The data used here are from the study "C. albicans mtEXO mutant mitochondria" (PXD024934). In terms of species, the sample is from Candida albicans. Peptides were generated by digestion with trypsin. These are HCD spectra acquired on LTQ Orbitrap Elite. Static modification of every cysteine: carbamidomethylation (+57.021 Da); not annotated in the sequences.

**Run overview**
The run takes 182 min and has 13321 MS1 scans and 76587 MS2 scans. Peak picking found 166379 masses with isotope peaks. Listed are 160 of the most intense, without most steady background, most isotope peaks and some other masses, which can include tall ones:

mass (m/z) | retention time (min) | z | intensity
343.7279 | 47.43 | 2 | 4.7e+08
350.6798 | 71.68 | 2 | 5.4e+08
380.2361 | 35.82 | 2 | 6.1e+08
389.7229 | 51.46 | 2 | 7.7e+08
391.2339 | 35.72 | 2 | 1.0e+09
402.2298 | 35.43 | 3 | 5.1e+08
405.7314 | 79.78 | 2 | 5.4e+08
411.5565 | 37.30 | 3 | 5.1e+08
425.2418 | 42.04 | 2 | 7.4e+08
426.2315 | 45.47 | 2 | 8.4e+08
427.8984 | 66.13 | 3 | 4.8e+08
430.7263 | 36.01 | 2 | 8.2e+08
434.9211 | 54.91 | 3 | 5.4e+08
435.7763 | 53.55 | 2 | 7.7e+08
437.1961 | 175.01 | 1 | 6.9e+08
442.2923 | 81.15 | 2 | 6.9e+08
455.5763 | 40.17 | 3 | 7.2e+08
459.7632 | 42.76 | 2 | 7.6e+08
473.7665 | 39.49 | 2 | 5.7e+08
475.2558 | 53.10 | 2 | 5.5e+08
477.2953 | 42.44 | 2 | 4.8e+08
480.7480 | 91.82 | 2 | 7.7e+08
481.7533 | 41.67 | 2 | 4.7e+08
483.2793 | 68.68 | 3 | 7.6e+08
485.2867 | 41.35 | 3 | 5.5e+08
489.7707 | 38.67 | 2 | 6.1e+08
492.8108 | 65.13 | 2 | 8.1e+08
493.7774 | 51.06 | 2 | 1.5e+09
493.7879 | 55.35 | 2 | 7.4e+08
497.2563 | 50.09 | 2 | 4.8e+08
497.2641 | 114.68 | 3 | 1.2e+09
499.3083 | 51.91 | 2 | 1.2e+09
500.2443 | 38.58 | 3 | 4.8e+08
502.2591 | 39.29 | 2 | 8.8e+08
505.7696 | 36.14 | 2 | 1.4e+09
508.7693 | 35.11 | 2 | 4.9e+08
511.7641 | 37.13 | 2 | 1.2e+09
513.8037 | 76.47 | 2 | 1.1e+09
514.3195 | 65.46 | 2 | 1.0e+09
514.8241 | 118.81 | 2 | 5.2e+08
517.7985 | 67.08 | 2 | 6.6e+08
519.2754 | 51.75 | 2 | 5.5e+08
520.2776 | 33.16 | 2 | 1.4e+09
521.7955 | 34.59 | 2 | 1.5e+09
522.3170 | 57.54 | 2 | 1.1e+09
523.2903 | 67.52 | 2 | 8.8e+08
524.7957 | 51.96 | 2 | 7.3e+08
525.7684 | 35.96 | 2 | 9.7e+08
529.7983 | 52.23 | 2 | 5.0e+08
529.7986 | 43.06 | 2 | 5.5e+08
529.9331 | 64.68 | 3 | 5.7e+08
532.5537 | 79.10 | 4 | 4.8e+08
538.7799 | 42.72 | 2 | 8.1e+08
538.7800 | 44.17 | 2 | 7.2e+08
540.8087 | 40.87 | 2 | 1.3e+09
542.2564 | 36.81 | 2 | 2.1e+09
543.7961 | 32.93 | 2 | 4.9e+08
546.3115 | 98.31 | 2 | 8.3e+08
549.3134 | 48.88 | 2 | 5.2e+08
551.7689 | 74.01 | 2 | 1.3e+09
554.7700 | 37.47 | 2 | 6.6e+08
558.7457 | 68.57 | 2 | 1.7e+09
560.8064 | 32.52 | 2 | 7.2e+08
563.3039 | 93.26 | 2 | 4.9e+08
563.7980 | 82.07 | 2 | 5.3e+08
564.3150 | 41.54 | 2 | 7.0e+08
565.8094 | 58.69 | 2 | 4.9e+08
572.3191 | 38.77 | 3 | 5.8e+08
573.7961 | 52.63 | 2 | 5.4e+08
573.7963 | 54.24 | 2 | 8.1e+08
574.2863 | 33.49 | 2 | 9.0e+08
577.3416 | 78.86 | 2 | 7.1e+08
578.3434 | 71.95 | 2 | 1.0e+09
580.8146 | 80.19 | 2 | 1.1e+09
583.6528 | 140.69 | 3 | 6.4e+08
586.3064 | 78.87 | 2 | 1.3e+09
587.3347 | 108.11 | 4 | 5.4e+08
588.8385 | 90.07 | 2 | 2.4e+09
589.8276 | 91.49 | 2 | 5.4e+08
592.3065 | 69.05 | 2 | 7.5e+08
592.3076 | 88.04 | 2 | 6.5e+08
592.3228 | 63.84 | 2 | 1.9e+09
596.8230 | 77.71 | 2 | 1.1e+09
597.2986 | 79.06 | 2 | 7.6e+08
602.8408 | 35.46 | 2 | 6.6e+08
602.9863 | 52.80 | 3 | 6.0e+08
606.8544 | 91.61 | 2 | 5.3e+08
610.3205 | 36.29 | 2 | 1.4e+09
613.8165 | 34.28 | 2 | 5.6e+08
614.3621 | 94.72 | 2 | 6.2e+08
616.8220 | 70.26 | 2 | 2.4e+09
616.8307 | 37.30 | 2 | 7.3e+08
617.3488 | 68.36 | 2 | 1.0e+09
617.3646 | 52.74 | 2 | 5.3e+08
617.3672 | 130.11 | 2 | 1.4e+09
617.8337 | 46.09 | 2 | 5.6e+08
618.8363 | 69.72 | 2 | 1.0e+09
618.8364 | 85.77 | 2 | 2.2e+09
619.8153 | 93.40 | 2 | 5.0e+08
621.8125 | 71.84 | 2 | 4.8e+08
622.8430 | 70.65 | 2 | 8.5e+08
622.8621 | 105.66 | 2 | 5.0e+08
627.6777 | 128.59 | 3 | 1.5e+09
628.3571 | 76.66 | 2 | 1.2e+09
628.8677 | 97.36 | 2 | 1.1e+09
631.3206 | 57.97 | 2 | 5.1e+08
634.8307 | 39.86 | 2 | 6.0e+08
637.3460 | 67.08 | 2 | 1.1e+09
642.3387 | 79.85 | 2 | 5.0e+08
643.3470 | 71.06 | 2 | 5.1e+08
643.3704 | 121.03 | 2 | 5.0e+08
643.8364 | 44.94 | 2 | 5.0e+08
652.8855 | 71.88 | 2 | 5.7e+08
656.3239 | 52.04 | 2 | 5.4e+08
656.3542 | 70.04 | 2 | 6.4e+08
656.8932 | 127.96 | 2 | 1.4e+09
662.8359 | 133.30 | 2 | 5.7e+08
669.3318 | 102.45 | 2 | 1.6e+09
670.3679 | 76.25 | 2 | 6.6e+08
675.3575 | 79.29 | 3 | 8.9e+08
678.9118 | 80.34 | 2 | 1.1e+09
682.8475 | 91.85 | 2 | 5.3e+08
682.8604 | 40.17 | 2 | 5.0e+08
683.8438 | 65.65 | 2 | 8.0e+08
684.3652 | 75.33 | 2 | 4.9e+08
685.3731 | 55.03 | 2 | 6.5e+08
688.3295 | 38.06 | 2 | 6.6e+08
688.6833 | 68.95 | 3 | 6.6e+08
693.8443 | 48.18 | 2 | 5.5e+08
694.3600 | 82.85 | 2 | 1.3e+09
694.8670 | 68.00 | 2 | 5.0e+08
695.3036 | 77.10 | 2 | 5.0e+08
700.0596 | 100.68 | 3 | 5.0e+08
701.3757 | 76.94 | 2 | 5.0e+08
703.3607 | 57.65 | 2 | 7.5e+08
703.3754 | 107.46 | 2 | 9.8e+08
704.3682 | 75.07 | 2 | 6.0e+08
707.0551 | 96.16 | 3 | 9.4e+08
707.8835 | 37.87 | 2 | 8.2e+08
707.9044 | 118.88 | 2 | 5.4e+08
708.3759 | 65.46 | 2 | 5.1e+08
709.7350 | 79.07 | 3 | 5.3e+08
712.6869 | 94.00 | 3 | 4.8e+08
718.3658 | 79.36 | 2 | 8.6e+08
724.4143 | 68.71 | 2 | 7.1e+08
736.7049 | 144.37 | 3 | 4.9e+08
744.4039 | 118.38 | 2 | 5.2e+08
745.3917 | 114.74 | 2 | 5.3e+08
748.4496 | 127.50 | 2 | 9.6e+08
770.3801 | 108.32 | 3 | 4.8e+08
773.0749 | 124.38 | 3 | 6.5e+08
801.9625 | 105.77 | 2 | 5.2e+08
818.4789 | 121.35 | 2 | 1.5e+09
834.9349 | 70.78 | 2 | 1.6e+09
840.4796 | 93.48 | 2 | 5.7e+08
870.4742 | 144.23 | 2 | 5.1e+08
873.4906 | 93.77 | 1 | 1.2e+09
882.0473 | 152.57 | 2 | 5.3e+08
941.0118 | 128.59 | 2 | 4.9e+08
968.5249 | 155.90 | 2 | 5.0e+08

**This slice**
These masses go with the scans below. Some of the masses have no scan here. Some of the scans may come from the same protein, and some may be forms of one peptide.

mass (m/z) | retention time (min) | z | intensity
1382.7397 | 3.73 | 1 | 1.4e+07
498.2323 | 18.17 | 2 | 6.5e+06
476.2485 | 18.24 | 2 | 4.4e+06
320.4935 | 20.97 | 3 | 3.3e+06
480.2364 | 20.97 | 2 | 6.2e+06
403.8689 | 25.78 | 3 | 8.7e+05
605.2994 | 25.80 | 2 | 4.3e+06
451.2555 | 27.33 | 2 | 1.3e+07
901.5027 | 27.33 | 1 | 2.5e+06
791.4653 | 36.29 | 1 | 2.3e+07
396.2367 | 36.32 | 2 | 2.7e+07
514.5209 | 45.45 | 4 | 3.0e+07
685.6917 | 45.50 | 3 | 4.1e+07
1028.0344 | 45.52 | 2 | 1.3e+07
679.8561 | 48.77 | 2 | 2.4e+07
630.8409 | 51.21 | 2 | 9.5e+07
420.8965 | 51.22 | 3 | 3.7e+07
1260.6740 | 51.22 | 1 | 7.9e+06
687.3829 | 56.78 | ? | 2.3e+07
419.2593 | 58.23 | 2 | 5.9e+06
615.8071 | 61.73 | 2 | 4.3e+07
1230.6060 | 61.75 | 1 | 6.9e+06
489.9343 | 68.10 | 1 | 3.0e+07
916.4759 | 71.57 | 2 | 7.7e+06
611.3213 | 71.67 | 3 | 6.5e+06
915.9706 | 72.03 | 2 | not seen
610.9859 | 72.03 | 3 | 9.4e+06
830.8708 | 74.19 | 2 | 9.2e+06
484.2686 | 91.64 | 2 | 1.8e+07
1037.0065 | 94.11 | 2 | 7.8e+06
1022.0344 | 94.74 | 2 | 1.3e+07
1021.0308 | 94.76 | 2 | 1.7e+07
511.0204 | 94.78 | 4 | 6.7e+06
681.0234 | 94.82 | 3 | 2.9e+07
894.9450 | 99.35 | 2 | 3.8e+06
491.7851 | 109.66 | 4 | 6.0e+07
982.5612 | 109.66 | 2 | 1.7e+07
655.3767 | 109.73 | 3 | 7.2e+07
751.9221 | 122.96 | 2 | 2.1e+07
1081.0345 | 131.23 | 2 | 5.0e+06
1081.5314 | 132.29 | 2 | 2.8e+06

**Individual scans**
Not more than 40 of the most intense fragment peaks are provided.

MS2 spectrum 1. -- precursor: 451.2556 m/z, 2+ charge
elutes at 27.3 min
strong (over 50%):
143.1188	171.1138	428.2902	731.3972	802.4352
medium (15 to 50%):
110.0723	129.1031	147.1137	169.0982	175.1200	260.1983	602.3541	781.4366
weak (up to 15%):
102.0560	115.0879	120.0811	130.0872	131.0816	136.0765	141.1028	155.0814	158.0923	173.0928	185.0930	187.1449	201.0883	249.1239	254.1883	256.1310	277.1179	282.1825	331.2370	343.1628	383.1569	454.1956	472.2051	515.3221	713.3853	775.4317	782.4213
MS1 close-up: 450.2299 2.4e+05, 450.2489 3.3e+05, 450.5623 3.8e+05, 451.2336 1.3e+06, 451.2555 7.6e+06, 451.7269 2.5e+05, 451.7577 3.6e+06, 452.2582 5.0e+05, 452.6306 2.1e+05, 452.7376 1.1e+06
Top candidate: VAESSPAIK [99%]
From: Protein FMP52, mitochondrial (FMP52, Q5AP65)
Identified fragments: y1 (147.1137), y2 (260.1983), y3 (331.2370), y4 (428.2902), y5 (515.3221), y6 (602.3541), y7 (731.3972), y8 (802.4352), b2 (171.1138), y1-H2O (129.1031), y1-NH3 (130.0872), y7-H2O (713.3853), a2 (143.1188), internal PA-CO (141.1028), internal PA (169.0982), internal AE-CO (173.0928), internal SP (185.0930), internal AE (201.0883), internal SPA (256.1310), internal PAI (282.1825), internal SSPA (343.1628), imm E (102.0560)

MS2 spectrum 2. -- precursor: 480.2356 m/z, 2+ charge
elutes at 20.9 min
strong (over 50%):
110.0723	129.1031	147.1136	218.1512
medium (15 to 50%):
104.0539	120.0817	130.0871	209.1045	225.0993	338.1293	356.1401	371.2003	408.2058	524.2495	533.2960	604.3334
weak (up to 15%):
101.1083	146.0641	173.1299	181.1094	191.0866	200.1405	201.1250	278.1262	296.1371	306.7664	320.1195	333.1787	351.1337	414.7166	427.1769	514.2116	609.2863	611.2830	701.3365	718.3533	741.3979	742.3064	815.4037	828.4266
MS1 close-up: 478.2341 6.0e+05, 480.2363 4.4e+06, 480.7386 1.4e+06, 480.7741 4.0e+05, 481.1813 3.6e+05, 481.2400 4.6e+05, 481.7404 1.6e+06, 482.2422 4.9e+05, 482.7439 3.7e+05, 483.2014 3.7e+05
Top candidate: MSHASIDAK [99%]
From: Cystathionine beta-lyase (CAALFM_C200390CA, Q5ACX5)
Identified fragments: y1 (147.1136), y2 (218.1512), y3 (333.1787), y5 (533.2960), y6 (604.3334), y7 (741.3979), y7++ (371.2003), y8 (828.4266), y8++ (414.7166), b3 (356.1401), b4 (427.1769), b5 (514.2116), y1-H2O (129.1031), y1-NH3 (130.0871), y2-H2O (200.1405), y2-NH3 (201.1250), b3-H2O (338.1293), b6-H2O (609.2863), a2 (191.0866), internal HA-CO (181.1094), internal HA (209.1045), internal SH (225.0993), internal SHA-H2O (278.1262), internal SHA (296.1371), imm K (101.1083), imm M (104.0539), imm H (110.0723)

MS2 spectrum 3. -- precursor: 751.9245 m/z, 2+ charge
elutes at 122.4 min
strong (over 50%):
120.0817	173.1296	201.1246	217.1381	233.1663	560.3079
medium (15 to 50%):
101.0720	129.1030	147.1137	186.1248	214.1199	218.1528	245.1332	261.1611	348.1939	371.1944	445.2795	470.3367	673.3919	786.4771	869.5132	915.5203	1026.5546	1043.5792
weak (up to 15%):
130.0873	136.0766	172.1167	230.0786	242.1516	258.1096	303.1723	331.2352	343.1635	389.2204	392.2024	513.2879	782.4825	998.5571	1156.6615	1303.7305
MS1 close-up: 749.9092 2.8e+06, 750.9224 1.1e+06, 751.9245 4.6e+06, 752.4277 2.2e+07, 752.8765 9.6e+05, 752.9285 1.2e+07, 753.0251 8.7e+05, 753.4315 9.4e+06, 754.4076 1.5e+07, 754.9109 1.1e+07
Top candidate: MIFLESPTNPLIK [99%]
From: Cystathionine beta-lyase (CAALFM_C200390CA, Q5ACX5)
Identified fragments: y1 (147.1137), y4 (470.3367), y7 (782.4825), y8 (869.5132), y9 (998.5571), b2 (245.1332), b3 (392.2024), y1-H2O (129.1030), y1-NH3 (130.0873), a2 (217.1381), imm F (120.0817)

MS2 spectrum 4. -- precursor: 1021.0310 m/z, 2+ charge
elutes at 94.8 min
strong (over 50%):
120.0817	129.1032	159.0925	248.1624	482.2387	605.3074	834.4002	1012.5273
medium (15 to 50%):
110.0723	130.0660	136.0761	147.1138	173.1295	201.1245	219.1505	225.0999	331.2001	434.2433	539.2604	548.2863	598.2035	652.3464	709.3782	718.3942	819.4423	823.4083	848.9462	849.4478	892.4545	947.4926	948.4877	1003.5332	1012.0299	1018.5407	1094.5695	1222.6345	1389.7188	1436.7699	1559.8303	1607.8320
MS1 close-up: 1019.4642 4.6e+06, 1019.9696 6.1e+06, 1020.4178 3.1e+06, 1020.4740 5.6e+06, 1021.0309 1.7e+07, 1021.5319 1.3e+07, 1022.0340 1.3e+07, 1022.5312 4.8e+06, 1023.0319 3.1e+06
Top candidate: KESHGLGNSIAQTIGNWTK [99%]
From: Protein FMP52, mitochondrial (FMP52, Q5AP65)
Identified fragments: y1 (147.1138), y2 (248.1624), y3 (434.2433), y4 (548.2863), y5 (605.3074), y6 (718.3942), y7 (819.4423), y8 (947.4926), y9 (1018.5407), y13 (1389.7188), y15 (1559.8303), y16++ (848.9462), y17++ (892.4545), b4 (482.2387), b5 (539.2604), b6 (652.3464), b8 (823.4083), b11 (1094.5695), b12 (1222.6345), b14 (1436.7699), b16 (1607.8320), y1-H2O (129.1032), prec-H2O++ (1012.0299), prec-NH3++ (1012.5273), internal SI-CO (173.1295), internal SI (201.1245), internal SH (225.0999), imm H (110.0723), imm W (159.0925), y16++ isotope (849.4478), y8 isotope (948.4877)

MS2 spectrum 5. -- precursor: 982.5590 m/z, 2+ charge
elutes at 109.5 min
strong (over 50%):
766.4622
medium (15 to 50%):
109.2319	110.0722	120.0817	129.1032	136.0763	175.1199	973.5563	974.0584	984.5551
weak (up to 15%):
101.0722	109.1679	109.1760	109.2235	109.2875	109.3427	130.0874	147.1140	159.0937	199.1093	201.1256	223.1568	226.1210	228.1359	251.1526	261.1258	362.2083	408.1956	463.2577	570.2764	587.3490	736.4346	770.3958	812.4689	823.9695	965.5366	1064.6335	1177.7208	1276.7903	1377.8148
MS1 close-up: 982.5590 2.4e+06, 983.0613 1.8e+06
Top candidate: LGFDHTVILRPGALLGER [90%]
From: Protein FMP52, mitochondrial (FMP52, Q5AP65)
Identified fragments: y1 (175.1199), y5 (587.3490), y8 (812.4689), y14++ (766.4622), y15++ (823.9695), b5 (570.2764), b7 (770.3958), y10-NH3 (1064.6335), y11-NH3 (1177.7208), y12-NH3 (1276.7903), y13-NH3 (1377.8148), prec-H2O++ (973.5563), prec-NH3++ (974.0584), internal TV (201.1256), internal PGA (226.1210), imm H (110.0722), imm F (120.0817)

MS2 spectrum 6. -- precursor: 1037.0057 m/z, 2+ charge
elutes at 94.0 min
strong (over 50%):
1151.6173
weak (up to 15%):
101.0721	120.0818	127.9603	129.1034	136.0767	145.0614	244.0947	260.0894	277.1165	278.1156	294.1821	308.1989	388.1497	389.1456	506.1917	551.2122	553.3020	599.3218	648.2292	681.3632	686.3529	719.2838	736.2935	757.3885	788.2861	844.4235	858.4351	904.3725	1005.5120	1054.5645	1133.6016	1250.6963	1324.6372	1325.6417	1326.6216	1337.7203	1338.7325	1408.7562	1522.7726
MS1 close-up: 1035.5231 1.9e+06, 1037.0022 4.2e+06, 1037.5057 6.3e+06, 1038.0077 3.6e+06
Top candidate: SGDQYNASVPPLYQSATFK [99%]
From: Cystathionine beta-lyase (CAALFM_C200390CA, Q5ACX5)
Identified fragments: y2 (294.1821), y5 (553.3020), y6 (681.3632), y7 (844.4235), y9 (1054.5645), y10 (1151.6173), y11 (1250.6963), y12 (1337.7203), y13 (1408.7562), b2 (145.0614), b3 (260.0894), b4 (388.1497), b5 (551.2122), b7 (736.2935), y1-H2O (129.1034), y10-H2O (1133.6016), b6-NH3 (648.2292), internal DQ (244.0947), internal YN (278.1156), internal PPL (308.1989), internal PPLYQ (599.3218), internal PPLYQS (686.3529), imm Q (101.0721), imm F (120.0818), imm Y (136.0767), y12 isotope (1338.7325)

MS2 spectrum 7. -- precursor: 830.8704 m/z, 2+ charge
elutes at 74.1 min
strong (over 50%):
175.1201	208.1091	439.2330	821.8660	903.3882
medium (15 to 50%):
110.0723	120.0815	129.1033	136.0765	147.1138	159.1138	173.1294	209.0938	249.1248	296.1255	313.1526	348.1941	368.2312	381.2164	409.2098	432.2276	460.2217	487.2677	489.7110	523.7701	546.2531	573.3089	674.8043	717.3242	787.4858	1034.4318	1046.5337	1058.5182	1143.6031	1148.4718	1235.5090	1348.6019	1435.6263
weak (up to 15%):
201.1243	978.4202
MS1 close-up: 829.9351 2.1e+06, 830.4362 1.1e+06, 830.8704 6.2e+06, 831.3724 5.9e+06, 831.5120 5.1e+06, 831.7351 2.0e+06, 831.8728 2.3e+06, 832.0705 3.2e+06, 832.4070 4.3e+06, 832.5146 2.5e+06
Top candidate: QPSLSNMGEYDYTR [99%]
From: Cystathionine beta-lyase (CAALFM_C200390CA, Q5ACX5)
Identified fragments: y1 (175.1201), y3 (439.2330), y5 (717.3242), y7 (903.3882), y8 (1034.4318), y9 (1148.4718), y10 (1235.5090), y11 (1348.6019), y11++ (674.8043), y12 (1435.6263), b3 (313.1526), b2-H2O (208.1091), b2-NH3 (209.0938), b3-NH3 (296.1255), b4-NH3 (409.2098), prec-H2O++ (821.8660), internal SL-CO (173.1294), internal SL (201.1243), imm Y (136.0765)

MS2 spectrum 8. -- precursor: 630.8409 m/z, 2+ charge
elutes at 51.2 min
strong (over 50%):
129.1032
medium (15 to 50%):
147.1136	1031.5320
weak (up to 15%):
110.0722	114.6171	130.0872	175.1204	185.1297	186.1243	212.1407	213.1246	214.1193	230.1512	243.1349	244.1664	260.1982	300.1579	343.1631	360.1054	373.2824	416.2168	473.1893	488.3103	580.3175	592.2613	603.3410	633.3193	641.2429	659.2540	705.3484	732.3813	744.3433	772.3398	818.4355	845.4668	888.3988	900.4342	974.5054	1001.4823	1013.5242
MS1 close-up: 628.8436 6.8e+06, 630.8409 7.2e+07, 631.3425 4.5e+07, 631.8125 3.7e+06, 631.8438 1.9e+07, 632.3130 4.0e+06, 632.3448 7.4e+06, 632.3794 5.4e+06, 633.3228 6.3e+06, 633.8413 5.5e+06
Top candidate: TKGELEDDIIK [99%]
From: Protein FMP52, mitochondrial (FMP52, Q5AP65)
Identified fragments: y1 (147.1136), y2 (260.1982), y3 (373.2824), y4 (488.3103), y5 (603.3410), y6 (732.3813), y7 (845.4668), y8 (974.5054), y9 (1031.5320), y10++ (580.3175), b2 (230.1512), b4 (416.2168), b8 (888.3988), b9 (1001.4823), y1-H2O (129.1032), y1-NH3 (130.0872), y9-H2O (1013.5242), b2-H2O (212.1407), b2-NH3 (213.1246), internal KG (186.1243), internal EL (243.1349), internal GEL (300.1579), internal EDD (360.1054), internal LEDD (473.1893)

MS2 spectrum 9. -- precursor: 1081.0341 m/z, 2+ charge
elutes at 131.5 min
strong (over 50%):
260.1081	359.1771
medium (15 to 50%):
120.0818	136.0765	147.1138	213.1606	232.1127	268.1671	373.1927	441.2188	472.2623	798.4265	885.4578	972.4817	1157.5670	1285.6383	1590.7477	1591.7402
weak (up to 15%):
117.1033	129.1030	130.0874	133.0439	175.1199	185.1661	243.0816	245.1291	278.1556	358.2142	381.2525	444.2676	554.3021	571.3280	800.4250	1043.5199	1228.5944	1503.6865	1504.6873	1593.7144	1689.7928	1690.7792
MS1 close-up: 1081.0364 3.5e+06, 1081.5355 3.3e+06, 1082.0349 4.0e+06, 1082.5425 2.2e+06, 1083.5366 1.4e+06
Top candidate: VCVLVSSMGANASSPFLYMK [99%]
From: Protein FMP52, mitochondrial (FMP52, Q5AP65)
Identified fragments: y1 (147.1138), y2 (278.1556), y3 (441.2188), y4 (554.3021), y6 (798.4265), y7 (885.4578), y8 (972.4817), y9 (1043.5199), y10 (1157.5670), y11 (1228.5944), y12 (1285.6383), y14 (1503.6865), y15 (1590.7477), y16 (1689.7928), b2 (260.1081), b3 (359.1771), b4 (472.2623), b5 (571.3280), y1-H2O (129.1030), y1-NH3 (130.0874), a2 (232.1127), a4 (444.2676), internal VL-CO (185.1661), internal VL (213.1606), internal PF (245.1291), internal PFL (358.2142), internal CVL (373.1927), imm F (120.0818), imm C(cam) (133.0439), imm Y (136.0765), y14 isotope (1504.6873), y15 isotope (1591.7402)

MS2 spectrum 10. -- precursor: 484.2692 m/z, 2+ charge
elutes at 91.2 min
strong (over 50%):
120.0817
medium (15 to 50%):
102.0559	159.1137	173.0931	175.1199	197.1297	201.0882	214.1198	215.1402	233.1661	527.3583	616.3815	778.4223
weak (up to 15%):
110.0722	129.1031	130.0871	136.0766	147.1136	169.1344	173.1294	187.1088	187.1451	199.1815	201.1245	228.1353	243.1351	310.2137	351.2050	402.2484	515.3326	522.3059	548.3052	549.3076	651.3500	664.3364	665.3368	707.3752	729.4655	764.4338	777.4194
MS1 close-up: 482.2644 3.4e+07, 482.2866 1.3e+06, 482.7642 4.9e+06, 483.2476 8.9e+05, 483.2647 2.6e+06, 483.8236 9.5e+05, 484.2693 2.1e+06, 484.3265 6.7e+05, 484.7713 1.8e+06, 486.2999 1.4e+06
Top candidate: FLENIGFK [90%]
From: Cystathionine beta-lyase (CAALFM_C200390CA, Q5ACX5)
Identified fragments: y1 (147.1136), y3 (351.2050), y6 (707.3752), y1-H2O (129.1031), y1-NH3 (130.0871), a2 (233.1661), imm E (102.0559), imm F (120.0817)

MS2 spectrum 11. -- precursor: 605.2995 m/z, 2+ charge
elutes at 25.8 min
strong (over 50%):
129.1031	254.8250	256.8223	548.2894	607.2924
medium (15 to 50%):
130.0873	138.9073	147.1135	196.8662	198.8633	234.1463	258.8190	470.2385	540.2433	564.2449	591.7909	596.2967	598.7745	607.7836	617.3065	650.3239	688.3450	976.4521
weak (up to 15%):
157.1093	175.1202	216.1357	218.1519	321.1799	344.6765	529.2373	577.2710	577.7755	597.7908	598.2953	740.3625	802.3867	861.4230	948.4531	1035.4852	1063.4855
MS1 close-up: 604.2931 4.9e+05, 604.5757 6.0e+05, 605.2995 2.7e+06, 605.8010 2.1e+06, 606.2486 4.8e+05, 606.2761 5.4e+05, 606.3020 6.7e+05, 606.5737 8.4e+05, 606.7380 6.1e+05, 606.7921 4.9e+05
Top candidate: RTPDFANSSSK [99%]
From: Protein FMP52, mitochondrial (FMP52, Q5AP65)
Identified fragments: y1 (147.1135), y2 (234.1463), y3 (321.1799), y7 (740.3625), b4 (470.2385), b5 (617.3065), b6 (688.3450), b6++ (344.6765), b7 (802.3867), b9 (976.4521), b10 (1063.4855), y1-H2O (129.1031), y1-NH3 (130.0873), y2-H2O (216.1357), y10-H2O (1035.4852), a9 (948.4531), prec-H2O++ (596.2967)

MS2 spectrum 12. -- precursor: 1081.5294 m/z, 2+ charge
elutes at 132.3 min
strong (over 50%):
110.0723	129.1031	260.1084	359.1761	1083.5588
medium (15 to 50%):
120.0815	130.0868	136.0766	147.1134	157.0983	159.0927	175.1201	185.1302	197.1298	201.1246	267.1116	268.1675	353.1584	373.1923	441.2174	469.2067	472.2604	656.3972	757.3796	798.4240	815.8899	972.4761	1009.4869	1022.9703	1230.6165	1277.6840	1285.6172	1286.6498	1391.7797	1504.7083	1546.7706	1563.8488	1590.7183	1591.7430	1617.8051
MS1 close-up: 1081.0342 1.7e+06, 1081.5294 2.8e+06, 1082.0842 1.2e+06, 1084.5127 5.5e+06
Top candidate: VCVLVSSMGANASSPFLYMK selected as M+1 [60%]; something else [40%]
From: Protein FMP52, mitochondrial (FMP52, Q5AP65), if the peptide is right
Identified fragments: y1 (147.1134), y3 (441.2174), y6 (798.4240), y12 (1285.6172), b2 (260.1084), b3 (359.1761), b4 (472.2604), y1-H2O (129.1031), y1-NH3 (130.0868), internal CVL (373.1923), imm F (120.0815), imm Y (136.0766)

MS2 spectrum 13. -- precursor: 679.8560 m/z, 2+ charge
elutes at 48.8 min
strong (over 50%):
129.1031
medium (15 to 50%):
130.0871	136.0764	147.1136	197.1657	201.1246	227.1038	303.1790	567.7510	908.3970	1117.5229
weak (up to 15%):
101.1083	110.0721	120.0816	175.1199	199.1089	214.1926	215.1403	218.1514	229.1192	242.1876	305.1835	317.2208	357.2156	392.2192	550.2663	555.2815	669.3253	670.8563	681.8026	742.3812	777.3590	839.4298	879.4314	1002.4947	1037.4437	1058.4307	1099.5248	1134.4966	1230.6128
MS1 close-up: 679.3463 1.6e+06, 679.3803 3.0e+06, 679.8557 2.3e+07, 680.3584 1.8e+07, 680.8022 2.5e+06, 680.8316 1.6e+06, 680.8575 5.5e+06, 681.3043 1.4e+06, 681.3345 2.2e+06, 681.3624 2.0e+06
Top candidate: KIDYGINYSSAK [99%]
From: Protein FMP52, mitochondrial (FMP52, Q5AP65)
Identified fragments: y1 (147.1136), y2 (218.1514), y3 (305.1835), y4 (392.2192), y5 (555.2815), y6 (669.3253), y8 (839.4298), y9 (1002.4947), y10 (1117.5229), y11 (1230.6128), b2 (242.1876), b3 (357.2156), y1-H2O (129.1031), y1-NH3 (130.0871), y2-NH3 (201.1246), a1 (101.1083), a2 (214.1926), prec-H2O++ (670.8563), internal ID (229.1192), imm Y (136.0764)

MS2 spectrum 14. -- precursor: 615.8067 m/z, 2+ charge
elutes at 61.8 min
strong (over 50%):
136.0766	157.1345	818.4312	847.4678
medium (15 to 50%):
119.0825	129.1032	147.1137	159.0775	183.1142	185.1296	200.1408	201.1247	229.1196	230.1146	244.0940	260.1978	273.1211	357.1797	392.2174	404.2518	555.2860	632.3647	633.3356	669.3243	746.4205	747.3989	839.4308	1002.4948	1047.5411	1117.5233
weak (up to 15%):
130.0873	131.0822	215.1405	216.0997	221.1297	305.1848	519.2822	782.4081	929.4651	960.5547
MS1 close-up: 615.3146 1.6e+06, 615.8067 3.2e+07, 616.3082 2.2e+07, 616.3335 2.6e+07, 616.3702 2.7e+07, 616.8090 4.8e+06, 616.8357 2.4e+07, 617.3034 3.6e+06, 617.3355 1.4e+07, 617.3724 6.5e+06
Relative to scan 13, this peptide measures about 128.10 Da lighter. The peaks in common include scan 13's y1, y3, y4, y5, y6, y8, y9 and y10. Shifted by that mass: scan 13's b3 to 229.1196 (b2 here).
Top candidate: IDYGINYSSAK [99%]
From: Protein FMP52, mitochondrial (FMP52, Q5AP65)
Identified fragments: y1 (147.1137), y3 (305.1848), y4 (392.2174), y5 (555.2860), y6 (669.3243), y7 (782.4081), y8 (839.4308), y9 (1002.4948), y10 (1117.5233), b2 (229.1196), y1-H2O (129.1032), y1-NH3 (130.0873), y2-H2O (200.1408), a2 (201.1247), imm Y (136.0766)
Looks chimeric with: ALTQADIDSAVK (2+), giving b2 (185.1296), y4 (404.2518), y5 (519.2822), y6 (632.3647), y8 (818.4312), y10 (1047.5411)

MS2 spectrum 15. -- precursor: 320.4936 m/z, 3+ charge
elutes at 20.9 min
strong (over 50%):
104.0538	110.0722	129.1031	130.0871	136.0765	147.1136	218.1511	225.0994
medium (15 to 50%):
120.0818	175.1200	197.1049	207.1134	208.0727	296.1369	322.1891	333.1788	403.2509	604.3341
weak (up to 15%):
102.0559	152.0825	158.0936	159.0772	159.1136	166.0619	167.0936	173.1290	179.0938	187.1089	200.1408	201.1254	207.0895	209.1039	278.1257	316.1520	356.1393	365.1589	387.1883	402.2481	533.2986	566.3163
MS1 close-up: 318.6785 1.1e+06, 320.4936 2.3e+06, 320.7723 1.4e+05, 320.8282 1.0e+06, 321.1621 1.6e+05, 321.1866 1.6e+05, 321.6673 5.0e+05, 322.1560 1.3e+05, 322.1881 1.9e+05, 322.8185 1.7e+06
Same neutral mass as scan 2, in a different charge state and at about the same time. Shared peaks include scan 2's b3, y1, y2, y3, y5 and y6.
Top candidate: MSHASIDAK [99%]
From: Cystathionine beta-lyase (CAALFM_C200390CA, Q5ACX5)
Identified fragments: y1 (147.1136), y2 (218.1511), y3 (333.1788), y3++ (167.0936), y5 (533.2986), y6 (604.3341), b3 (356.1393), y1-H2O (129.1031), y1-NH3 (130.0871), y2-H2O (200.1408), y2-NH3 (201.1254), y3-NH3 (316.1520), internal AS (159.0772), internal SH-CO (197.1049), internal SH-H2O (207.0895), internal HA (209.1039), internal SH (225.0994), internal SHA-H2O (278.1257), internal SHA (296.1369), internal ASID (387.1883), imm M (104.0538), imm H (110.0722)

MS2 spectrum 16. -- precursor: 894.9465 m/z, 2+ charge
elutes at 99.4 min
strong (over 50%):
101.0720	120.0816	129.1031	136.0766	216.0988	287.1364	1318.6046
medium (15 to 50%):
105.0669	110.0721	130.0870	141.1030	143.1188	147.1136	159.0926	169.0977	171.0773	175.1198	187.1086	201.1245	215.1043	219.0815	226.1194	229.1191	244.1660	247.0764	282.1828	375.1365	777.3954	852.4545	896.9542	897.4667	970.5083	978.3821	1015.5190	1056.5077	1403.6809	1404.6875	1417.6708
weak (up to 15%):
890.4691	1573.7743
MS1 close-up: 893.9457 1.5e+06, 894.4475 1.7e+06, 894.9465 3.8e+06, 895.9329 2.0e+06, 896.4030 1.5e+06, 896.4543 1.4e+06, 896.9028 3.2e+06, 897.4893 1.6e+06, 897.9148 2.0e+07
Top candidate: SQAVSSDVYLSAFGTTR [90%]
From: Protein FMP52, mitochondrial (FMP52, Q5AP65)
Identified fragments: y1 (175.1198), y8 (852.4545), y9 (1015.5190), y13 (1403.6809), y15 (1573.7743), b2 (216.0988), b3 (287.1364), imm Q (101.0720), imm F (120.0816), imm Y (136.0766), y13 isotope (1404.6875)

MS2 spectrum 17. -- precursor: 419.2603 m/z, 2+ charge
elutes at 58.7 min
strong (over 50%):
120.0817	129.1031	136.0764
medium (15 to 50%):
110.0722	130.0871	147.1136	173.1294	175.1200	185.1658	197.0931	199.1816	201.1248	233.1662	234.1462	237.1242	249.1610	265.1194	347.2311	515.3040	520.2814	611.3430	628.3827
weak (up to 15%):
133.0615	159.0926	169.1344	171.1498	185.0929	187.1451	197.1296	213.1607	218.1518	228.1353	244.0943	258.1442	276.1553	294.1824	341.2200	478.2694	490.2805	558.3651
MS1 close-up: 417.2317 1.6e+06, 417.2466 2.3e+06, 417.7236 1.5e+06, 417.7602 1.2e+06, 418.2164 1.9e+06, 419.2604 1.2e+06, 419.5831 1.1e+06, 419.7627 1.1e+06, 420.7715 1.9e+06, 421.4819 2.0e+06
Top candidate: LLTYLSK [98%]
From: Cystathionine beta-lyase (CAALFM_C200390CA, Q5ACX5)
Identified fragments: y1 (147.1136), y2 (234.1462), y3 (347.2311), y5 (611.3430), y1-H2O (129.1031), y1-NH3 (130.0871), a2 (199.1816), imm Y (136.0764)

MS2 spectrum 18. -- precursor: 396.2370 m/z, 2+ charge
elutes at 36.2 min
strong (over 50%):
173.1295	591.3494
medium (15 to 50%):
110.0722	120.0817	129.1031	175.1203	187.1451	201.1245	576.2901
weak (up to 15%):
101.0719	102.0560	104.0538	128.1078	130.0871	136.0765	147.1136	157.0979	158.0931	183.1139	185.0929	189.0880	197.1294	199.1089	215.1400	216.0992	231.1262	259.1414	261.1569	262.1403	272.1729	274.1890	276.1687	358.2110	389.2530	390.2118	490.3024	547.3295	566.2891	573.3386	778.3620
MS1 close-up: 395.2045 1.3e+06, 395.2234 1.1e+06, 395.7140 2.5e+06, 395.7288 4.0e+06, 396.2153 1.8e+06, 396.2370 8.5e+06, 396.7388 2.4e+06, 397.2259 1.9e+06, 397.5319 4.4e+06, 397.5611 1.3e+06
Top candidate: SITTLTR [99%]
From: Protein FMP52, mitochondrial (FMP52, Q5AP65)
Identified fragments: y1 (175.1203), y2 (276.1687), y3 (389.2530), y4 (490.3024), y5 (591.3494), b2 (201.1245), y1-NH3 (158.0931), y2-NH3 (259.1414), y5-H2O (573.3386), b2-H2O (183.1139), a2 (173.1295), internal IT-CO (187.1451), internal IT-H2O (197.1294), internal IT (215.1400)

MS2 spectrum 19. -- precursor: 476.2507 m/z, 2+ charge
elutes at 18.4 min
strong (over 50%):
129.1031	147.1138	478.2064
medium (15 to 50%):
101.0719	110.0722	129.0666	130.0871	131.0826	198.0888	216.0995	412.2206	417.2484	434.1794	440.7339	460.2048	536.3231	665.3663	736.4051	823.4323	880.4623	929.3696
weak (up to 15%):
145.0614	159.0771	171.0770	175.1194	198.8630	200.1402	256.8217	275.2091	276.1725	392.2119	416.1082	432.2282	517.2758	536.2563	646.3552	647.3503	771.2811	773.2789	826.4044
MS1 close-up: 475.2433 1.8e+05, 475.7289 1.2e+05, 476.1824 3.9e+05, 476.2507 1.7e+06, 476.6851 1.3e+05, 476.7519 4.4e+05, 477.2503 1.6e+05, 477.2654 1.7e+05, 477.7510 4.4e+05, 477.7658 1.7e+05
Top candidate: AGSAENFKK [99%]
From: Protein FMP52, mitochondrial (FMP52, Q5AP65)
Identified fragments: y1 (147.1138), y2 (275.2091), y4 (536.3231), y5 (665.3663), y6 (736.4051), y7 (823.4323), y7++ (412.2206), y8 (880.4623), y8++ (440.7339), b2 (129.0666), b3 (216.0995), y1-H2O (129.1031), y1-NH3 (130.0871), y5-H2O (647.3503), b3-H2O (198.0888), a2 (101.0719), internal SA-CO (131.0826), internal GS (145.0614), internal SA (159.0771), internal FK (276.1725)

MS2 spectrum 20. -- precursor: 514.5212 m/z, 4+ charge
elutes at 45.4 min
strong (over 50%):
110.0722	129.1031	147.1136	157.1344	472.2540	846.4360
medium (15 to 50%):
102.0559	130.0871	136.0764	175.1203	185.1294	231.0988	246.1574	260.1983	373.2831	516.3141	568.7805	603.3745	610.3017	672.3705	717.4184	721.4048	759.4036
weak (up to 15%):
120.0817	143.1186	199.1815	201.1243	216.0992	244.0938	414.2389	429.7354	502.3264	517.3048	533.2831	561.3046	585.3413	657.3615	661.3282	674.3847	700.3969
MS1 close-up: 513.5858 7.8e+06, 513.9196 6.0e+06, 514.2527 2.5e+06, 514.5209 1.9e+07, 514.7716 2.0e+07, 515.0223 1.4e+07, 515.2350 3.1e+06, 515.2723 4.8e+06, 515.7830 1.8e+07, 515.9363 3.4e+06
Top candidate: KGDIVAHHYDTTNTELIK [99%]
From: Cystathionine beta-lyase (CAALFM_C200390CA, Q5ACX5)
Identified fragments: y1 (147.1136), y2 (260.1983), y3 (373.2831), y4 (502.3264), y5 (603.3745), y6 (717.4184), b4 (414.2389), b7 (721.4048), b8++ (429.7354), b10++ (568.7805), y1-H2O (129.1031), y1-NH3 (130.0871), y6-NH3 (700.3969), b11-H2O++ (610.3017), imm E (102.0559), imm H (110.0722), imm Y (136.0764)

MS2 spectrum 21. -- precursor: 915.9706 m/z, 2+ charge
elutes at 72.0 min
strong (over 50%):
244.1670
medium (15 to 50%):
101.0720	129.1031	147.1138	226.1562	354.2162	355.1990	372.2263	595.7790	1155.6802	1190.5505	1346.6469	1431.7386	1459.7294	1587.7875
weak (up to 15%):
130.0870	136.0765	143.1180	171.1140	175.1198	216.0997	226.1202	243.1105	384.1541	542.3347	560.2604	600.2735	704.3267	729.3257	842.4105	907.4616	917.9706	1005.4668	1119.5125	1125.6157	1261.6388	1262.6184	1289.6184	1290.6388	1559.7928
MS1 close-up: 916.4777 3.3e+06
Top candidate: VNDRDELYNAVGIQPK [90%]
From: Cystathionine beta-lyase (CAALFM_C200390CA, Q5ACX5)
Identified fragments: y1 (147.1138), y2 (244.1670), y3 (372.2263), y5 (542.3347), b5 (600.2735), b6 (729.3257), b7 (842.4105), b8 (1005.4668), b9 (1119.5125), b9++ (560.2604), b10 (1190.5505), b10++ (595.7790), b11 (1289.6184), b12 (1346.6469), b13 (1459.7294), b14 (1587.7875), y1-H2O (129.1031), y1-NH3 (130.0870), y2-H2O (226.1562), y3-H2O (354.2162), y3-NH3 (355.1990), a13 (1431.7386), a14 (1559.7928), prec-NH3++ (907.4616), internal AV-CO (143.1180), internal AV (171.1140), internal QP (226.1202), imm Q (101.0720), imm Y (136.0765)

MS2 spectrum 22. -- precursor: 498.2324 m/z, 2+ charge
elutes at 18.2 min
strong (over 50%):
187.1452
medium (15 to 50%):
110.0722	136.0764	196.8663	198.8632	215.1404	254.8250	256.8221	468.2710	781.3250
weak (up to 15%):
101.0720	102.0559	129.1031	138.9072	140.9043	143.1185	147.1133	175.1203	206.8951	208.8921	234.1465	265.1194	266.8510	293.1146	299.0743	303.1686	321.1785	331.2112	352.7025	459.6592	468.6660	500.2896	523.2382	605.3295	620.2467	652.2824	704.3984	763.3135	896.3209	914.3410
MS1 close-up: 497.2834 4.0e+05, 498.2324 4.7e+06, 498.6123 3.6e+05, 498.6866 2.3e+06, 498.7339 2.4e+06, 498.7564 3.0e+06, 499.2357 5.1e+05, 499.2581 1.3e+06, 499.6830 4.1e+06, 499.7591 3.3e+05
Top candidate: TLEESDSSK [99%]
From: Protein FMP52, mitochondrial (FMP52, Q5AP65)
Identified fragments: y1 (147.1133), y2 (234.1465), y3 (321.1785), y5 (523.2382), y6 (652.2824), y7 (781.3250), b2 (215.1404), y1-H2O (129.1031), y3-H2O (303.1686), y7-H2O (763.3135), a2 (187.1452), imm E (102.0559)

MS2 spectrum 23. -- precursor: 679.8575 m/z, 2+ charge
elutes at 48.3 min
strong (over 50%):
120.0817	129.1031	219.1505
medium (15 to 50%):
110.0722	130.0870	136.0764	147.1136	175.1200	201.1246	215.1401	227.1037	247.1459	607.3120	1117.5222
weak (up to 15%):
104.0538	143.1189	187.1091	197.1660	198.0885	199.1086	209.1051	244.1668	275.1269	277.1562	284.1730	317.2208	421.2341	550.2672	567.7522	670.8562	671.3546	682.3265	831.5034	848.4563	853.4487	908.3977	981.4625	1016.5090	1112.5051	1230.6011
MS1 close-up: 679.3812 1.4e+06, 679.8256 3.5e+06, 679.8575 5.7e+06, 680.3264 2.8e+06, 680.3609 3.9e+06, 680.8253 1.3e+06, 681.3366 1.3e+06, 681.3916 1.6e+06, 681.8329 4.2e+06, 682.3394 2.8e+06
The same precursor as scan 13. Recurring here: that scan's y1, y10 and y11.
Top candidate: KIDYGINYSSAK [90%]
From: Protein FMP52, mitochondrial (FMP52, Q5AP65)
Identified fragments: y1 (147.1136), y10 (1117.5222), y11 (1230.6011), y1-H2O (129.1031), y1-NH3 (130.0870), y2-NH3 (201.1246), y10-H2O++ (550.2672), prec-H2O++ (670.8562), imm Y (136.0764), prec-H2O++ isotope (671.3546)

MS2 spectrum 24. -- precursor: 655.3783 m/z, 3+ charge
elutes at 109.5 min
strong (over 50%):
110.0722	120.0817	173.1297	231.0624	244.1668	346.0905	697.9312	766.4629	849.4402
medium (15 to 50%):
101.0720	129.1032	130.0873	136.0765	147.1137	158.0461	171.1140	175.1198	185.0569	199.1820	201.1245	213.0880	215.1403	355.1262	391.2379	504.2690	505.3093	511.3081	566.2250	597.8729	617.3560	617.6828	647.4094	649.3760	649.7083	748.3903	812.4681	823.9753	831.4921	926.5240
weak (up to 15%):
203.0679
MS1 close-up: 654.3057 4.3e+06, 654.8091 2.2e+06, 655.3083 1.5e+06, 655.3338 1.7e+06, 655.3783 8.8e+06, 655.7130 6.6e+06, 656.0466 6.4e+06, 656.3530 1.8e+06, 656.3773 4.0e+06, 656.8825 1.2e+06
The same neutral mass as scan 5, in a different charge state and at about the same time. Shared peaks include that scan's y1, y8, y14++ and y15++.
Top candidate: LGFDHTVILRPGALLGER [90%]
From: Protein FMP52, mitochondrial (FMP52, Q5AP65)
Identified fragments: y1 (175.1198), y8 (812.4681), y11++ (597.8729), y12++ (647.4094), y13++ (697.9312), y14++ (766.4629), y15++ (823.9753), y17+++ (617.6828), b2 (171.1140), prec-H2O+++ (649.3760), prec-NH3+++ (649.7083), imm H (110.0722), imm F (120.0817)

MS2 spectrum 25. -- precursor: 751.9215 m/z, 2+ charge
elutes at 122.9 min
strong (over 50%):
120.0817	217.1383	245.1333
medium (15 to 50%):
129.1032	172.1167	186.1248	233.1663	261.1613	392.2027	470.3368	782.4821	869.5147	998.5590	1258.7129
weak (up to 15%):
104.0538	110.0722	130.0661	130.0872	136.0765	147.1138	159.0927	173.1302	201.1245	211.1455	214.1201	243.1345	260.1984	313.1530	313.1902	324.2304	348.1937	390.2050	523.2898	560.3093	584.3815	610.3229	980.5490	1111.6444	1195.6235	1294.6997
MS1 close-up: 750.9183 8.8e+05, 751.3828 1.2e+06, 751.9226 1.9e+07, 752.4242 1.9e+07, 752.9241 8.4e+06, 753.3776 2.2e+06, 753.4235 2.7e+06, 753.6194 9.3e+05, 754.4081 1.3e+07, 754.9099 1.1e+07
Same precursor as scan 3. Recurring here: that scan's b2, b3, y1, y4, y7, y8 and y9.
Top candidate: MIFLESPTNPLIK [99%]
From: Cystathionine beta-lyase (CAALFM_C200390CA, Q5ACX5)
Identified fragments: y1 (147.1138), y2 (260.1984), y4 (470.3368), y5 (584.3815), y7 (782.4821), y8 (869.5147), y9 (998.5590), y10 (1111.6444), y11 (1258.7129), b2 (245.1333), b3 (392.2027), y1-H2O (129.1032), y1-NH3 (130.0872), y9-H2O (980.5490), a2 (217.1383), internal PL (211.1455), internal IF-CO (233.1663), internal LE (243.1345), internal IF (261.1613), internal PTN (313.1530), internal PLI (324.2304), internal FLE (390.2050), internal PTNPL (523.2898), imm M (104.0538), imm F (120.0817)

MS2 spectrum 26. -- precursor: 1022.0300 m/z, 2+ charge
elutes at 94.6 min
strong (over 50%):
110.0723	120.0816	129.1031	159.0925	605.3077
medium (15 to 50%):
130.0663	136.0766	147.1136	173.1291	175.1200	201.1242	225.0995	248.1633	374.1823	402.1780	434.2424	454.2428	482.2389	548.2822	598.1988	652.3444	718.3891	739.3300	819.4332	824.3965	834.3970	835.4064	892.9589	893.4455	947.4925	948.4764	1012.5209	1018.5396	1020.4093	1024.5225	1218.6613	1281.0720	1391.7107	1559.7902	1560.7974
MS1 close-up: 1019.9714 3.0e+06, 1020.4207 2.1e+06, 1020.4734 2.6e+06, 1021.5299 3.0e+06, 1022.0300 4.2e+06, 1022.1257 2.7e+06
Top candidate: KESHGLGN[+0.9840]SIAQTIGNWTK selected as M+1 [90%]
From: Protein FMP52, mitochondrial (FMP52, Q5AP65)
Identified fragments: y1 (147.1136), y2 (248.1633), y3 (434.2424), y4 (548.2822), y5 (605.3077), y6 (718.3891), y7 (819.4332), y8 (947.4925), y9 (1018.5396), y11 (1218.6613), y15 (1560.7974), y17++ (892.9589), b4 (482.2389), b6 (652.3444), b8 (824.3965), b10 (1024.5225), b18++ (948.4764), y1-H2O (129.1031), a4 (454.2428), prec-H2O++ (1012.5209), internal SI-CO (173.1291), internal SI (201.1242), internal SH (225.0995), internal NWT (402.1780), imm H (110.0723), imm W (159.0925)

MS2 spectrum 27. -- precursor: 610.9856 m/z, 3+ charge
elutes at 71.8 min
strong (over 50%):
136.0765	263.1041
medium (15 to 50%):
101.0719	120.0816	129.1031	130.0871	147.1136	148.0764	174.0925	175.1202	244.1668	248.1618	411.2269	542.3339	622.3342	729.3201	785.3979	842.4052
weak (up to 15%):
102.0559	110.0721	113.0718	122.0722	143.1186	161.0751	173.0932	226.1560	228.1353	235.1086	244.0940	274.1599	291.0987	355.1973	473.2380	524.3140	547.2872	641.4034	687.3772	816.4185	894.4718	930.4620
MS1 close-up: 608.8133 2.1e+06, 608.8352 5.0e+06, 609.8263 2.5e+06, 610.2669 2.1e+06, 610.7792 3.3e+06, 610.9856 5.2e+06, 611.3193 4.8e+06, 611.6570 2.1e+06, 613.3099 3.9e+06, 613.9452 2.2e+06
Same neutral mass as scan 21, in a different charge state and at about the same time. The peaks in common include that scan's b6, b7, y1, y2 and y5.
Top candidate: VNDRDELYNAVGIQPK [90%]
From: Cystathionine beta-lyase (CAALFM_C200390CA, Q5ACX5)
Identified fragments: y1 (147.1136), y2 (244.1668), y5 (542.3339), y6 (641.4034), b6 (729.3201), b7 (842.4052), y1-H2O (129.1031), y1-NH3 (130.0871), y2-H2O (226.1560), y3-NH3 (355.1973), b14-H2O++ (785.3979), internal AVG (228.1353), imm Q (101.0719), imm E (102.0559), imm Y (136.0765)

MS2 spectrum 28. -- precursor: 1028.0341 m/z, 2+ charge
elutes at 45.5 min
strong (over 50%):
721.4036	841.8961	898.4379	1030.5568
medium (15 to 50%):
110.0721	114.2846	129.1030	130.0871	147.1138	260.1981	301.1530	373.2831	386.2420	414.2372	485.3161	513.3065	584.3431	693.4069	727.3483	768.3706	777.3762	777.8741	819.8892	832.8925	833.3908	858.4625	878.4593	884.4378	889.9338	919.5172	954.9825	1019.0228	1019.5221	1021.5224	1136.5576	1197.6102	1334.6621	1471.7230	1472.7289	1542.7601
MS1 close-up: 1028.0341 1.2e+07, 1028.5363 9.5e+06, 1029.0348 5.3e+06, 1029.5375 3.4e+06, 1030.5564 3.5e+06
The same neutral mass as scan 20, at another charge and at about the same time. Shared peaks include scan 20's b4, b7, y1, y2 and y3.
Top candidate: KGDIVAHHYDTTNTELIK [99%]
From: Cystathionine beta-lyase (CAALFM_C200390CA, Q5ACX5)
Identified fragments: y1 (147.1138), y2 (260.1981), y3 (373.2831), y8 (919.5172), y10 (1197.6102), y11 (1334.6621), y12 (1471.7230), y13 (1542.7601), b3 (301.1530), b4 (414.2372), b5 (513.3065), b6 (584.3431), b7 (721.4036), b8 (858.4625), b9 (1021.5224), b10 (1136.5576), b14++ (777.3762), b15++ (841.8961), b16++ (898.4379), b17++ (954.9825), y1-H2O (129.1030), y1-NH3 (130.0871), b14-H2O++ (768.3706), b15-H2O++ (832.8925), b15-NH3++ (833.3908), b16-NH3++ (889.9338), a4 (386.2420), a7 (693.4069), prec-H2O++ (1019.0228), prec-NH3++ (1019.5221), imm H (110.0721), b14++ isotope (777.8741), y12 isotope (1472.7289)

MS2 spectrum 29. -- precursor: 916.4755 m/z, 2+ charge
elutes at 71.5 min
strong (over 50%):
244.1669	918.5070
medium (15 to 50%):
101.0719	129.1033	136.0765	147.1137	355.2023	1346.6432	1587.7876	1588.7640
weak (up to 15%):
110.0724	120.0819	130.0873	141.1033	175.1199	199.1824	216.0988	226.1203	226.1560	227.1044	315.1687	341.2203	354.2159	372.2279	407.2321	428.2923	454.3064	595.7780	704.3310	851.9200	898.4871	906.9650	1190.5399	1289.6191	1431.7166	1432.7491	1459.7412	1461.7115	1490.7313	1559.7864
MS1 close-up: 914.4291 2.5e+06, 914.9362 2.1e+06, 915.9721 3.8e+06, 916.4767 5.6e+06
Top candidate: VNDRDELYNAVGIQPK selected as M+1 [90%]
From: Cystathionine beta-lyase (CAALFM_C200390CA, Q5ACX5)
Identified fragments: y1 (147.1137), y2 (244.1669), y3 (372.2279), b10 (1190.5399), b10++ (595.7780), b11 (1289.6191), b12 (1346.6432), b14 (1587.7876), y1-H2O (129.1033), y1-NH3 (130.0873), y2-H2O (226.1560), y3-H2O (354.2159), y3-NH3 (355.2023), a14 (1559.7864), prec-H2O++ (906.9650), internal QP (226.1203), internal AVGI (341.2203), imm Q (101.0719), imm Y (136.0765)

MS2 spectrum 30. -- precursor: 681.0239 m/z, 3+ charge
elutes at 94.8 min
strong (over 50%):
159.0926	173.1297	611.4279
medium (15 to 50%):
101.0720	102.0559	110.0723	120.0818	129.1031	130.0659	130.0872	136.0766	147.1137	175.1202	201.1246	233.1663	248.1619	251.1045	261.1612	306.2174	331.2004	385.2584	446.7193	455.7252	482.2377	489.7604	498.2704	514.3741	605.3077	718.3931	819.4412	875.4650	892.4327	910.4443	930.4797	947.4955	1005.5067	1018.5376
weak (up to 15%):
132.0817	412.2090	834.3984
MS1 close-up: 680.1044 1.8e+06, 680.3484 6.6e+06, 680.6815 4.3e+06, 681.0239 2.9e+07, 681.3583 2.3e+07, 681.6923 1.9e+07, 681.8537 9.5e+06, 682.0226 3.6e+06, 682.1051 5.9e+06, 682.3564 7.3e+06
The same neutral mass as scan 4, in a different charge state and at about the same time. Shared peaks include that scan's b4, y1, y2, y5, y6, y7, y8 and y9.
Top candidate: KESHGLGNSIAQTIGNWTK [99%]
From: Protein FMP52, mitochondrial (FMP52, Q5AP65)
Identified fragments: y1 (147.1137), y2 (248.1619), y5 (605.3077), y6 (718.3931), y7 (819.4412), y8 (947.4955), y9 (1018.5376), b4 (482.2377), b8++ (412.2090), b9 (910.4443), b9++ (455.7252), y1-H2O (129.1031), y1-NH3 (130.0872), y8-NH3 (930.4797), b9-H2O (892.4327), b9-H2O++ (446.7193), internal SI-CO (173.1297), internal SI (201.1246), imm Q (101.0720), imm E (102.0559), imm H (110.0723), imm W (159.0926)

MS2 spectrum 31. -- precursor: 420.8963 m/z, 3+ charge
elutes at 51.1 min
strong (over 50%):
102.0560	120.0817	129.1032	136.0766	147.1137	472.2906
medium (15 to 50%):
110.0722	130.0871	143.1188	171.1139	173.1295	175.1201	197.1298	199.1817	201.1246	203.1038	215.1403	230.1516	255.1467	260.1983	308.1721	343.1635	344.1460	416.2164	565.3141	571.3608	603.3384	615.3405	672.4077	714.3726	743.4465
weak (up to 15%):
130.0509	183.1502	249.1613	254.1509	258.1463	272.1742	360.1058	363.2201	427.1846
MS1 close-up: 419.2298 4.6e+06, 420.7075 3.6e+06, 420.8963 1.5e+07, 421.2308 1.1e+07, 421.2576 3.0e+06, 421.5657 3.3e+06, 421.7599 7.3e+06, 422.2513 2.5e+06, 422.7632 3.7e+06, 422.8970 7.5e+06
The same neutral mass as scan 8, at another charge and at about the same time. Recurring here: that scan's b2, b4, y1, y2 and y5.
Top candidate: TKGELEDDIIK [99%]
From: Protein FMP52, mitochondrial (FMP52, Q5AP65)
Identified fragments: y1 (147.1137), y2 (260.1983), y5 (603.3384), b2 (230.1516), b4 (416.2164), y1-H2O (129.1032), y1-NH3 (130.0871), y6-H2O (714.3726), internal DDI (344.1460), internal EDD (360.1058), imm E (102.0560)

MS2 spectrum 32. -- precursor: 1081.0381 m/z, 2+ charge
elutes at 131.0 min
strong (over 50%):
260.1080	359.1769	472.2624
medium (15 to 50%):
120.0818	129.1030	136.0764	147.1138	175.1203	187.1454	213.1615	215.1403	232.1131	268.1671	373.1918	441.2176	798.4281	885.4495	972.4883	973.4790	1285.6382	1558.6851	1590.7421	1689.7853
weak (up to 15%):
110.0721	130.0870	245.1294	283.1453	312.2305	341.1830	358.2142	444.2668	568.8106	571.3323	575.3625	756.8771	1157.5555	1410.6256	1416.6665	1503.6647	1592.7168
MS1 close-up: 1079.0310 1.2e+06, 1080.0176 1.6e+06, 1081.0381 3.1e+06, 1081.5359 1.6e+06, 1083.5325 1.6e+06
Same precursor as scan 9. Recurring here: scan 9's y3, y6, y7, y8, y10, y12, y15 and y16.
Top candidate: VCVLVSSMGANASSPFLYMK [99%]
From: Protein FMP52, mitochondrial (FMP52, Q5AP65)
Identified fragments: y1 (147.1138), y3 (441.2176), y6 (798.4281), y7 (885.4495), y8 (972.4883), y10 (1157.5555), y12 (1285.6382), y13 (1416.6665), y15 (1590.7421), y16 (1689.7853), b2 (260.1080), b3 (359.1769), b4 (472.2624), b5 (571.3323), y1-H2O (129.1030), y1-NH3 (130.0870), a2 (232.1131), a4 (444.2668), internal VL (213.1615), internal PF (245.1294), internal VLV (312.2305), internal PFL (358.2142), internal CVL (373.1918), imm F (120.0818), imm Y (136.0764)

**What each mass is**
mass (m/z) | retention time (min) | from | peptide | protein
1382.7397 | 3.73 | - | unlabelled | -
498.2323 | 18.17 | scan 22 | TLEESDSSK | FMP52
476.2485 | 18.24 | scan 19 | AGSAENFKK | FMP52
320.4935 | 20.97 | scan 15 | MSHASIDAK | Cystathionine beta-lyase (Q5ACX5)
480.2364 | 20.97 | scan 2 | MSHASIDAK | Cystathionine beta-lyase (Q5ACX5)
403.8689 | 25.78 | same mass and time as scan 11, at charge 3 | RTPDFANSSSK | FMP52
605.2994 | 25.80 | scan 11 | RTPDFANSSSK | FMP52
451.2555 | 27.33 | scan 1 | VAESSPAIK | FMP52
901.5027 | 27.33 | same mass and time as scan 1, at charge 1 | VAESSPAIK | FMP52
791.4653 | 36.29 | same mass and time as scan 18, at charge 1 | SITTLTR | FMP52
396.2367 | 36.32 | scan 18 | SITTLTR | FMP52
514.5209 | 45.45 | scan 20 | KGDIVAHHYDTTNTELIK | Cystathionine beta-lyase (Q5ACX5)
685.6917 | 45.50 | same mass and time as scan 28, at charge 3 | KGDIVAHHYDTTNTELIK | Cystathionine beta-lyase (Q5ACX5)
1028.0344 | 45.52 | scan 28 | KGDIVAHHYDTTNTELIK | Cystathionine beta-lyase (Q5ACX5)
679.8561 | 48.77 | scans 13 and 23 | KIDYGINYSSAK | FMP52
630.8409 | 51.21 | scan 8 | TKGELEDDIIK | FMP52
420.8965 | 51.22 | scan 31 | TKGELEDDIIK | FMP52
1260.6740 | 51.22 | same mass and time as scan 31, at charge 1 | TKGELEDDIIK | FMP52
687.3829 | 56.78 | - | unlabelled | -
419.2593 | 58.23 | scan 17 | LLTYLSK | Cystathionine beta-lyase (Q5ACX5)
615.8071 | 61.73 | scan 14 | IDYGINYSSAK | FMP52
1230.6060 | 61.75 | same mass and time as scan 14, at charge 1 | IDYGINYSSAK | FMP52
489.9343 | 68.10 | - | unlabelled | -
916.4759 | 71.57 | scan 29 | VNDRDELYNAVGIQPK selected as M+1 | Cystathionine beta-lyase (Q5ACX5)
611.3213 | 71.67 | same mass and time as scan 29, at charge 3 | VNDRDELYNAVGIQPK selected as M+1 | Cystathionine beta-lyase (Q5ACX5)
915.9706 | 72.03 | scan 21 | VNDRDELYNAVGIQPK | Cystathionine beta-lyase (Q5ACX5)
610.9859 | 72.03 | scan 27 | VNDRDELYNAVGIQPK | Cystathionine beta-lyase (Q5ACX5)
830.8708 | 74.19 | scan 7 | QPSLSNMGEYDYTR | Cystathionine beta-lyase (Q5ACX5)
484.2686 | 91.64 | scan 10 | FLENIGFK | Cystathionine beta-lyase (Q5ACX5)
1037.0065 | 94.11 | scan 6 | SGDQYNASVPPLYQSATFK | Cystathionine beta-lyase (Q5ACX5)
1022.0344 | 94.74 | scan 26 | KESHGLGN[+0.9840]SIAQTIGNWTK selected as M+1 | FMP52
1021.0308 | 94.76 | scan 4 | KESHGLGNSIAQTIGNWTK | FMP52
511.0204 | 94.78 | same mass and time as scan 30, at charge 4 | KESHGLGNSIAQTIGNWTK | FMP52
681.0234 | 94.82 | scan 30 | KESHGLGNSIAQTIGNWTK | FMP52
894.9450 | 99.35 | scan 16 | SQAVSSDVYLSAFGTTR | FMP52
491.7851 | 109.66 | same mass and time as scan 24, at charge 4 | LGFDHTVILRPGALLGER | FMP52
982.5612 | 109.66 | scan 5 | LGFDHTVILRPGALLGER | FMP52
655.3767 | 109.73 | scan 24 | LGFDHTVILRPGALLGER | FMP52
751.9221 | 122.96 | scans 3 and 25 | MIFLESPTNPLIK | Cystathionine beta-lyase (Q5ACX5)
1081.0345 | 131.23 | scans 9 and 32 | VCVLVSSMGANASSPFLYMK | FMP52
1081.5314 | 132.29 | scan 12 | VCVLVSSMGANASSPFLYMK selected as M+1 (uncertain) | FMP52, if the peptide is right

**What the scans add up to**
- Scans 1, 4, 5, 8, 9, 11, 13, 14, 16, 18, 19, 22, 23, 24, 26, 30, 31 and 32: 12 peptides of Protein FMP52, mitochondrial (FMP52, Q5AP65). These scans cover residues 19-45, 48-56, 63-79, 82-101 and 110-177 of its 229 residues. Scan 12 may belong here too.
- Scans 2, 3, 6, 7, 10, 15, 17, 20, 21, 25, 27, 28 and 29: 8 peptides of Cystathionine beta-lyase (CAALFM_C200390CA, Q5ACX5). These scans cover residues 18-50, 108-132, 141-153, 268-275, 340-348 and 388-403 of its 404 residues.